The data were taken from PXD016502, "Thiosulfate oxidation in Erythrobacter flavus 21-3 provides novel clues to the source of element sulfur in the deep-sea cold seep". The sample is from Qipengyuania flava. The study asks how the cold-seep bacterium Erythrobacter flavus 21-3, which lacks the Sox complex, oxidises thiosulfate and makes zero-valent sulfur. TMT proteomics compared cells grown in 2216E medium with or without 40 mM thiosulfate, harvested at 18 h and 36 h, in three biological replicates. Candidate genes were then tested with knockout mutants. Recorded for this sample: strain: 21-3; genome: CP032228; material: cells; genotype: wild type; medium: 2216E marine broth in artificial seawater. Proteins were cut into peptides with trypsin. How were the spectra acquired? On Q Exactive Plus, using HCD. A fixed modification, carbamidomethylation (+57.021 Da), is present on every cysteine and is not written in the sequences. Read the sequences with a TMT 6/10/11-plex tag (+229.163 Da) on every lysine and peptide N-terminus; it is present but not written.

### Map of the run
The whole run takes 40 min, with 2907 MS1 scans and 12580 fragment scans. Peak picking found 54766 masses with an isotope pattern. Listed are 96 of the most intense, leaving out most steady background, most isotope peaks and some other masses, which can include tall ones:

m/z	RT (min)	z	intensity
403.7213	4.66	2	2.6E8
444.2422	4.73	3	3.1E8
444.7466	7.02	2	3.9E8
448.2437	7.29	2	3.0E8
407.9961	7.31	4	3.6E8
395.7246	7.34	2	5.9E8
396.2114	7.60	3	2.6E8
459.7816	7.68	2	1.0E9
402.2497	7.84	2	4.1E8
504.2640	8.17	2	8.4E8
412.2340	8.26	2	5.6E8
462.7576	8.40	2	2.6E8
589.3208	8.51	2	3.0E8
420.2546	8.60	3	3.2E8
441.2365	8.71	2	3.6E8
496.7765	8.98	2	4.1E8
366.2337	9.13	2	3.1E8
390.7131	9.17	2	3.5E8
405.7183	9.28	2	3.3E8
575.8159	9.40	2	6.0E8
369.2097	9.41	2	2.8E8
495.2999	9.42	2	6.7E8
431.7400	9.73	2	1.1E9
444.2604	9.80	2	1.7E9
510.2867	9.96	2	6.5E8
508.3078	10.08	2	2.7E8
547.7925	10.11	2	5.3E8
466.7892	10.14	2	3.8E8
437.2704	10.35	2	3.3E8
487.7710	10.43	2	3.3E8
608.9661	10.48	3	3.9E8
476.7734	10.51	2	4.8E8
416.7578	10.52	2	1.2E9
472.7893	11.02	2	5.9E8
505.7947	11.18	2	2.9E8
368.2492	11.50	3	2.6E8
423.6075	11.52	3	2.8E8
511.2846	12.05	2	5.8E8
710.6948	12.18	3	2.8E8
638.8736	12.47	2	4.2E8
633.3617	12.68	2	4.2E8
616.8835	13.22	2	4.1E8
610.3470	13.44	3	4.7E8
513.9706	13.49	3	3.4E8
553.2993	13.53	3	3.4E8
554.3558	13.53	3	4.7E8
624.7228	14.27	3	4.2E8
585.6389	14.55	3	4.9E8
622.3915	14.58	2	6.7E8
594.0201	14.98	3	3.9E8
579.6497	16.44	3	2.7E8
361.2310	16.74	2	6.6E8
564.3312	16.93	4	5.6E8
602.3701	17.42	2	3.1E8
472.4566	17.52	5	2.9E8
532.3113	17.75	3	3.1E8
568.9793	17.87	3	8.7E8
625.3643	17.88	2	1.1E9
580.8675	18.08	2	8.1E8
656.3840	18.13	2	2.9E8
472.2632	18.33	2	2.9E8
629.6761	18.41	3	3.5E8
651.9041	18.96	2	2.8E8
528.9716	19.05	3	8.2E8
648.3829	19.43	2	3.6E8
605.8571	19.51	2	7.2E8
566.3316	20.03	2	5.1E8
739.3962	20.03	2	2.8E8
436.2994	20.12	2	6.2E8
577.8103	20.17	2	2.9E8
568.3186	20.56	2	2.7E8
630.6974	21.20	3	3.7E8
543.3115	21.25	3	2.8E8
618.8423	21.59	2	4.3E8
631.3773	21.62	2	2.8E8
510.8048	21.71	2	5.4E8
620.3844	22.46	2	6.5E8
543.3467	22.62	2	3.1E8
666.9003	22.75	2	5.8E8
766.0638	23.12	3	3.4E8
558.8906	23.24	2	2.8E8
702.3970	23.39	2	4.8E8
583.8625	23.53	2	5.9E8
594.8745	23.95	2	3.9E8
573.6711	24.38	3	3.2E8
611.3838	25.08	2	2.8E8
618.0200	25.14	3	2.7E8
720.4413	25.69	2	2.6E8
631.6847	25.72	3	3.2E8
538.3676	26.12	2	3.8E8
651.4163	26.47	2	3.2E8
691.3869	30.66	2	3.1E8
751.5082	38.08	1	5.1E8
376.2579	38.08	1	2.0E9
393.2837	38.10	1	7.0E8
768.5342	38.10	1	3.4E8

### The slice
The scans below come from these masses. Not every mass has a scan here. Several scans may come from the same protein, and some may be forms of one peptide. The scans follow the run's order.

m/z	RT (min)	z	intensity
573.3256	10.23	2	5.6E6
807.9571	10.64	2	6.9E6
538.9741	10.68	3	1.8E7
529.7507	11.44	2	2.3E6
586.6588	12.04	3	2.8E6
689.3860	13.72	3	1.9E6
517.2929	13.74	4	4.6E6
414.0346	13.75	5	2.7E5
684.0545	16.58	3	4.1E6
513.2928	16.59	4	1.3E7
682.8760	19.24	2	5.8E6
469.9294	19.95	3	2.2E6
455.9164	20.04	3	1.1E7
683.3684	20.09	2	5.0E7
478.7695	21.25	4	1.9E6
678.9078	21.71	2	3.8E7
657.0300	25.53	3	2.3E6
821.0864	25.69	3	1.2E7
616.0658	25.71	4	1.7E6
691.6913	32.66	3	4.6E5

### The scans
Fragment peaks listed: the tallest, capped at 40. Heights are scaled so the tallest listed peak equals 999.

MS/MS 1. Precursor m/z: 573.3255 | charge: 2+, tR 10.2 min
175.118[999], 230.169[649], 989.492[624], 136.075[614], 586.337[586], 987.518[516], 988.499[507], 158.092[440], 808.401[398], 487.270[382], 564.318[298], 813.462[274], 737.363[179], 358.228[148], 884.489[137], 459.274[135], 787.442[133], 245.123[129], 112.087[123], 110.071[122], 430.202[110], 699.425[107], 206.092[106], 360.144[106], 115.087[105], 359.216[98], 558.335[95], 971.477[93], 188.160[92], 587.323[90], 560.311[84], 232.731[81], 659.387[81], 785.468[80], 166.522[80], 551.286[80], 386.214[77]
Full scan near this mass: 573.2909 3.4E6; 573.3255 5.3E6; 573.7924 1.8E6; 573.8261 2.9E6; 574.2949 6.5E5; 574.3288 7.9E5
First choice: EQVINASR, very strong, 99%
Fragment ions: imm. R-NH3 112.087 | y1-NH3 158.092 | y1 175.118 | intact tag 230.169 | y2-NH3 245.123 | b1 359.216 | y4-NH3 430.202 | a2 459.274 | b2 487.270 | a3 558.335 | y5 560.311 | precursor-H2O++ 564.318 | b3 586.337 | y6 659.387 | b4 699.425 | a5 785.468 | y7 787.442 | b5 813.462 | b6 884.489

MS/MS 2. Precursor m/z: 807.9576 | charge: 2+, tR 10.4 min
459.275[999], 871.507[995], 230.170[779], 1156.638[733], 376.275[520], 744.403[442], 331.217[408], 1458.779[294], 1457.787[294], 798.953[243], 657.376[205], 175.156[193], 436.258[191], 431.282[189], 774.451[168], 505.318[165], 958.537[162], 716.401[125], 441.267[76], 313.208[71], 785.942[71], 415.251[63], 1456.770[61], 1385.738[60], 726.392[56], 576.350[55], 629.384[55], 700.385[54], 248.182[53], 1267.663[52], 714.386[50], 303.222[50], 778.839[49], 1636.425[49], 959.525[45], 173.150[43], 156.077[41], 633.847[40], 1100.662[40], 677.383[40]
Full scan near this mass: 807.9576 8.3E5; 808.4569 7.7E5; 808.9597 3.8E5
First choice: TQPTSPPTAEK, very strong, 99%
Fragment ions: intact tag 230.170 | a1 303.222 | b1 331.217 | y1 376.275 | a2 431.282 | y6++ 436.258 | b2-H2O 441.267 | b2 459.275 | y2 505.318 | y3 576.350 | a4 629.384 | y10-H2O++ 633.847 | b4 657.376 | b5-H2O 726.392 | b5 744.403 | y5 774.451 | precursor-H2O++ 798.953 | y6 871.507 | y7 958.537 | y9 1156.638 | y10-NH3 1267.663

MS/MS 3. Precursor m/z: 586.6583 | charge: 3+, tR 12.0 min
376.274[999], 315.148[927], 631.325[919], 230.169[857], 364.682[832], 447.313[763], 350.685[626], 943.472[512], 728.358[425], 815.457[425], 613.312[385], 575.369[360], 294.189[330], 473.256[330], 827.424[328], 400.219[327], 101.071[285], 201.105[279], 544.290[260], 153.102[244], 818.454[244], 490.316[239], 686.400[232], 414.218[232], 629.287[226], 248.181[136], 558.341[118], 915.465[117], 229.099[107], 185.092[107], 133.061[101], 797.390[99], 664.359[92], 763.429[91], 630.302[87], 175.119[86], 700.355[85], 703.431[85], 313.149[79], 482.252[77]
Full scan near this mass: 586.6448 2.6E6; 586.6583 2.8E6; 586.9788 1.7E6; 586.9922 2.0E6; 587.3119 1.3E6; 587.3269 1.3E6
First choice: HDM(+15.99)VVIDQQAK, very strong, 99%
Fragment ions: imm. Q 101.071 | intact tag 230.169 | b3++ 315.148 | b4++ 364.682 | y1 376.274 | b5++ 414.218 | y2 447.313 | b2 482.252 | y3-NH3 558.341 | y3 575.369 | b3 629.287 | b4-CH4SO 664.359 | y4-NH3 686.400 | y4 703.431 | b4 728.358 | b5-CH4SO 763.429 | y5 818.454 | b5 827.424

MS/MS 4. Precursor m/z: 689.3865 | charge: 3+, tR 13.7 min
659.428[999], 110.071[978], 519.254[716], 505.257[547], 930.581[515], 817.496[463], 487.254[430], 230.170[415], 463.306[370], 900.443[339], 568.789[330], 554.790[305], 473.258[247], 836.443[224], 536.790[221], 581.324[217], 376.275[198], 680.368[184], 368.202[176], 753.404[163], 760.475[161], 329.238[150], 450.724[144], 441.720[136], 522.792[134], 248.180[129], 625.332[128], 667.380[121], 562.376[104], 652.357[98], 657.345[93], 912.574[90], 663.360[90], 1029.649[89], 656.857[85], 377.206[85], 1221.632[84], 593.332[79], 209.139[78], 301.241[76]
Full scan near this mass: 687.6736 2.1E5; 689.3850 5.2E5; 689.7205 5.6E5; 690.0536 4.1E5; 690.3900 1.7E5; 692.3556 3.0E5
First choice: VHDATM(+15.99)HVLGTPVSK, very strong, 99%
Fragment ions: imm. H 110.071 | intact tag 230.170 | a1 301.241 | b1 329.238 | b5-H2O++ 368.202 | y1 376.275 | b5++ 377.206 | b6-H2O++ 441.720 | b6++ 450.724 | y2 463.306 | b7++ 519.254 | y3 562.376 | b8++ 568.789 | b3 581.324 | b9++ 625.332 | b4 652.357 | y4 659.428 | b5 753.404 | y5 760.475 | y6 817.496 | b6-CH4SO 836.443 | b6 900.443 | y7-H2O 912.574 | y7 930.581 | y8 1029.649

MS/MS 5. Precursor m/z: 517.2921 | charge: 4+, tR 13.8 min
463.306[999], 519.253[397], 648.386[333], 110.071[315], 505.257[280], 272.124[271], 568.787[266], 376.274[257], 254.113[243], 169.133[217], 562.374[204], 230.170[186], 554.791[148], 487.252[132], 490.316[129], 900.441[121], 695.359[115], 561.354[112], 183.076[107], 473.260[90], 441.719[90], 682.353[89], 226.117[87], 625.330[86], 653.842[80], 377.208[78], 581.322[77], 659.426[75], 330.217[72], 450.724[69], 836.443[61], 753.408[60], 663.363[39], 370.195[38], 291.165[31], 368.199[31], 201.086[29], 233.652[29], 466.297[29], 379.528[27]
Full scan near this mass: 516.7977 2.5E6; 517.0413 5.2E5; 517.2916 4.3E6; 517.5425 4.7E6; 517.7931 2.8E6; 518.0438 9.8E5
The same neutral mass as scan 4, at another charge and at about the same time. Shared peaks include scan 4's b6++, b7++, b8++, b9++, y1, y2, y3 and y4.
First choice: VHDATM(+15.99)HVLGTPVSK, very strong, 99%
Fragment ions: imm. H 110.071 | intact tag 230.170 | b2++ 233.652 | b3++ 291.165 | y4++ 330.217 | b5-H2O++ 368.199 | y1 376.274 | b5++ 377.208 | b8+++ 379.528 | b6-H2O++ 441.719 | b6++ 450.724 | y2 463.306 | b2 466.297 | b7++ 519.253 | y3 562.374 | b8++ 568.787 | b3 581.322 | b9++ 625.330 | b10++ 653.842 | y4 659.426 | b11-H2O++ 695.359 | b5 753.408 | b6-CH4SO 836.443 | b6 900.441

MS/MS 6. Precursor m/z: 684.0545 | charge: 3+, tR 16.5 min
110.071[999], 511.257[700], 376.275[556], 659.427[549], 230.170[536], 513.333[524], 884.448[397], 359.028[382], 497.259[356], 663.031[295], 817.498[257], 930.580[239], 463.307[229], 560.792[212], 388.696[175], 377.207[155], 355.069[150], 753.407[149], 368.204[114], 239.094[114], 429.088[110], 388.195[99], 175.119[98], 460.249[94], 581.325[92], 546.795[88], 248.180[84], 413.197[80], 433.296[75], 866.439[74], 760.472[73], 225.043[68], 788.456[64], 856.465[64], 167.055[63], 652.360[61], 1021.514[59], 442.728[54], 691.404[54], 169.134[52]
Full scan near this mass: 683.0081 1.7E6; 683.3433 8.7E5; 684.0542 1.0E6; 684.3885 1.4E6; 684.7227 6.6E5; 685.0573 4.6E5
Compared with scan 4, the neutral mass is about 16.00 Da lighter. Shared peaks include scan 4's b5, b5++, y1, y2, y4, y5, y6 and y7. Moved by the same mass, divided by the ion's charge: scan 4's b6 to 884.448, b6++ to 442.728, b7++ to 511.257, b8++ to 560.792.
First choice: VHDATMHVLGTPVSK, very strong, 99%
Fragment ions: imm. H 110.071 | intact tag 230.170 | b5-H2O++ 368.204 | y1 376.275 | b5++ 377.207 | b6++ 442.728 | y2 463.307 | b7++ 511.257 | b8++ 560.792 | b3 581.325 | b4 652.360 | y4 659.427 | b5 753.407 | y5 760.472 | y6 817.498 | b6-H2O 866.439 | b6 884.448 | y7 930.580 | b7 1021.514

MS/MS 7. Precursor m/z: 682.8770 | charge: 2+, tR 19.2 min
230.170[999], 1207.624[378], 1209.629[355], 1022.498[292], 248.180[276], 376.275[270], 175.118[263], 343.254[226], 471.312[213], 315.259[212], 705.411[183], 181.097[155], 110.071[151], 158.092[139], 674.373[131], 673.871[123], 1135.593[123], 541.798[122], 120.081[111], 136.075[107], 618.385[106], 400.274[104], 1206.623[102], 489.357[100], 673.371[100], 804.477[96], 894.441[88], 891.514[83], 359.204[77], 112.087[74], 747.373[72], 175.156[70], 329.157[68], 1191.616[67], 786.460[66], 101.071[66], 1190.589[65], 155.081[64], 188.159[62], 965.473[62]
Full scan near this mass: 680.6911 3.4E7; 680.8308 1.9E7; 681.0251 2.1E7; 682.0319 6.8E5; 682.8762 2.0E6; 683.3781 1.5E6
First choice: LGAFSVSQNGR, very strong, 99%
Fragment ions: imm. Q 101.071 | imm. R-NH3 112.087 | imm. F 120.081 | y1-NH3 158.092 | y1 175.118 | intact tag 230.170 | a1 315.259 | y3-NH3 329.157 | b1 343.254 | b2 400.274 | b3 471.312 | b4 618.385 | precursor-H2O++ 673.871 | precursor-H2O++ isotope 674.373 | b5 705.411 | y7 747.373 | b6 804.477 | b7 891.514 | y8 894.441 | y9 965.473 | y10 1022.498

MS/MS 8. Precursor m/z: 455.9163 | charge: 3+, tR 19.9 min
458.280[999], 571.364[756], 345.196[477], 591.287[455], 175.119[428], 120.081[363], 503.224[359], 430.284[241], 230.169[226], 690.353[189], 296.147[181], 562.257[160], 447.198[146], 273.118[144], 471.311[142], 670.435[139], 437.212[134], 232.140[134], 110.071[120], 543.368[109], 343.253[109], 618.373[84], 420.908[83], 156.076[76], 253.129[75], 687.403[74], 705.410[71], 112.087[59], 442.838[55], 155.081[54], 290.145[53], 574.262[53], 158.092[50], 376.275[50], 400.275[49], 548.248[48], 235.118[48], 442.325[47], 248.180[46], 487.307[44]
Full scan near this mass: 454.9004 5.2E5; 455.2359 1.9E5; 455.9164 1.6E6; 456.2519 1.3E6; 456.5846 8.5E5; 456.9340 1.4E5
Against scan 7, the neutral mass is about 0.99 Da heavier. The peaks in common include that scan's b1, b2, b3, b4, b5 and y1.
First choice: LGAFSVSQN(+0.98)GR, strong, 95%
Fragment ions: imm. R-NH3 112.087 | imm. F 120.081 | y1-NH3 158.092 | y1 175.119 | intact tag 230.169 | y2 232.140 | y5-NH3++ 273.118 | b1 343.253 | b2 400.275 | b3 471.311 | y5 562.257 | b4 618.373 | b5-H2O 687.403 | b5 705.410

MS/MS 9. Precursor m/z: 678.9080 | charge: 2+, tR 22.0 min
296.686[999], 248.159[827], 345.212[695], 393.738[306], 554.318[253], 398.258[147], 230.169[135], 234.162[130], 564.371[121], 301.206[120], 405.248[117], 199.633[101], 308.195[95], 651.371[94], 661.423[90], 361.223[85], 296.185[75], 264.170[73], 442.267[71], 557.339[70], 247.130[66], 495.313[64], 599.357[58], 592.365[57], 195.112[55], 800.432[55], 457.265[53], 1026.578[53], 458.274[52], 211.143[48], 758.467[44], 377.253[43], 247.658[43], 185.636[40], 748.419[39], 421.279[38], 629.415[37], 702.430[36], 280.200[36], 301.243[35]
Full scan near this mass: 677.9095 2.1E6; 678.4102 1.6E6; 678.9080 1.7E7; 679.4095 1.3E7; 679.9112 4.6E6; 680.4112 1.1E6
First choice: not identified

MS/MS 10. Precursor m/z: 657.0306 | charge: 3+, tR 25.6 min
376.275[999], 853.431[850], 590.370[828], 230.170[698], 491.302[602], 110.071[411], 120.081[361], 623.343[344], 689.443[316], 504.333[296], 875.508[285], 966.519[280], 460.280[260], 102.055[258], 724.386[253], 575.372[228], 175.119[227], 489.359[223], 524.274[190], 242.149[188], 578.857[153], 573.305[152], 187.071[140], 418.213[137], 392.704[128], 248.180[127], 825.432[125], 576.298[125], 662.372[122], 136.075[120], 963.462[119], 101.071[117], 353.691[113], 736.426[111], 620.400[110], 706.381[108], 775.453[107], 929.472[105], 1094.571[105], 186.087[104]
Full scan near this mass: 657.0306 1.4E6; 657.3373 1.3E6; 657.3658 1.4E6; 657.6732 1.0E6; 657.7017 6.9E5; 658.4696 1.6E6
First choice: YMVTELQGEVVDK, very strong, 99%
Fragment ions: imm. Q 101.071 | imm. E 102.055 | imm. Y 136.075 | internal QG 186.087 | internal GE 187.071 | intact tag 230.170 | internal LQ 242.149 | y1 376.275 | y2 491.302 | b2 524.274 | y3 590.370 | b3 623.343 | y4 689.443 | b4-H2O 706.381 | b4 724.386 | a5 825.432 | b5 853.431 | y6 875.508 | b6 966.519 | b7 1094.571

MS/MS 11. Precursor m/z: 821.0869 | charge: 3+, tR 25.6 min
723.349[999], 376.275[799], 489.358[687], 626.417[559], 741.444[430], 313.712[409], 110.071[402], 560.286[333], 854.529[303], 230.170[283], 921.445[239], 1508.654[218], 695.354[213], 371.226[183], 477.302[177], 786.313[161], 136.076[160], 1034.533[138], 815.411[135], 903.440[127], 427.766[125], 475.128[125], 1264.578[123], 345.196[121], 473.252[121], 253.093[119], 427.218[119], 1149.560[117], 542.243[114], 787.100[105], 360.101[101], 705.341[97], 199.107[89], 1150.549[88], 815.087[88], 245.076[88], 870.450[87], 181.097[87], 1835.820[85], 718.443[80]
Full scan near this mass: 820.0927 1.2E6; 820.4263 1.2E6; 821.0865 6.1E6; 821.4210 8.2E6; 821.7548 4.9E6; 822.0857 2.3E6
First choice: DQSYPTIDDEDVLDHLK, very strong, 99%
Fragment ions: imm. H 110.071 | imm. Y 136.076 | internal PT-H2O 181.097 | internal PT 199.107 | intact tag 230.170 | internal DE 245.076 | internal DH 253.093 | y3++ 313.712 | b1 345.196 | internal DDE 360.101 | y4++ 371.226 | y1 376.275 | internal PTID 427.218 | y5++ 427.766 | b2 473.252 | internal DDED 475.128 | y6++ 477.302 | y2 489.358 | internal PTIDD 542.243 | b3 560.286 | y3 626.417 | a4 695.354 | b4-H2O 705.341 | b4 723.349 | y4 741.444 | precursor-H2O+++ 815.087 | precursor-NH3+++ 815.411 | y5 854.529 | b6-H2O 903.440 | b6 921.445 | b7 1034.533 | b8 1149.560 | b9 1264.578 | b11 1508.654 | b14 1835.820

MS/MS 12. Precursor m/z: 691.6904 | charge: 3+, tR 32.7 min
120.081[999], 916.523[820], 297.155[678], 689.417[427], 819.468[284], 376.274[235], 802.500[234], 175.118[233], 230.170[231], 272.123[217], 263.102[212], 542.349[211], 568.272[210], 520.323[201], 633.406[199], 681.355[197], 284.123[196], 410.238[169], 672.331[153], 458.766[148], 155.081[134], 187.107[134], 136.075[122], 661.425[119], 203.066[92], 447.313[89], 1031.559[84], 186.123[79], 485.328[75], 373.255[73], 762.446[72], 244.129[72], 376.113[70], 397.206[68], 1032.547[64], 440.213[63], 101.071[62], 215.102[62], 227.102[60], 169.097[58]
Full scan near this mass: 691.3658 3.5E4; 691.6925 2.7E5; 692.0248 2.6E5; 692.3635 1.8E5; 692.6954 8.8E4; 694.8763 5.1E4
First choice: not identified

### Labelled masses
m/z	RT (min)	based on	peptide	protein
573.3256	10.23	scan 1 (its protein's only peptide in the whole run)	EQVINASR	ABC transporter ATP-binding protein/permease (A0A5P6NED4) (rests on one peptide)
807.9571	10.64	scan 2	TQPTSPPTAEK	ptrB
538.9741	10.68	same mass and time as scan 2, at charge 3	TQPTSPPTAEK	ptrB
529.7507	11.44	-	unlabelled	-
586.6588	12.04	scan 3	HDM(+15.99)VVIDQQAK	Acyl-CoA dehydrogenase (A0A222ESV2)
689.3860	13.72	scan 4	VHDATM(+15.99)HVLGTPVSK	ptrB
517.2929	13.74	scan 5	VHDATM(+15.99)HVLGTPVSK	ptrB
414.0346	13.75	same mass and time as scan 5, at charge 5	VHDATM(+15.99)HVLGTPVSK	ptrB
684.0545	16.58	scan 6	VHDATMHVLGTPVSK	ptrB
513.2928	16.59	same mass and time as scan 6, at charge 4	VHDATMHVLGTPVSK	ptrB
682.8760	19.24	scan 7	LGAFSVSQNGR	ptrB
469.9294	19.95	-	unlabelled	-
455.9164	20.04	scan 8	LGAFSVSQN(+0.98)GR	ptrB
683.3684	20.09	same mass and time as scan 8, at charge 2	LGAFSVSQN(+0.98)GR	ptrB
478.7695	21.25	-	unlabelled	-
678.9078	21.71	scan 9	unlabelled	-
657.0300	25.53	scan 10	YMVTELQGEVVDK	Acyl-CoA dehydrogenase (A0A222ESV2)
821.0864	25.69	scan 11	DQSYPTIDDEDVLDHLK	ptrB
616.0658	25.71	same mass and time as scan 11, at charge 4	DQSYPTIDDEDVLDHLK	ptrB
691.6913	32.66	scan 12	unlabelled	-

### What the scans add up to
- Scans 2, 4, 5, 6, 7, 8 and 11: 4 peptides of Peptidase S9 (ptrB, A0A3T1CFF7, Qipengyuania flava). These scans cover residues 32-42, 63-79, 164-174 and 232-246 of its 716 residues.
- Scans 3 and 10: 2 peptides of Acyl-CoA dehydrogenase (D0Y83_14055, A0A222ESV2, Qipengyuania flava). These scans cover residues 77-87 and 331-343 of its 387 residues.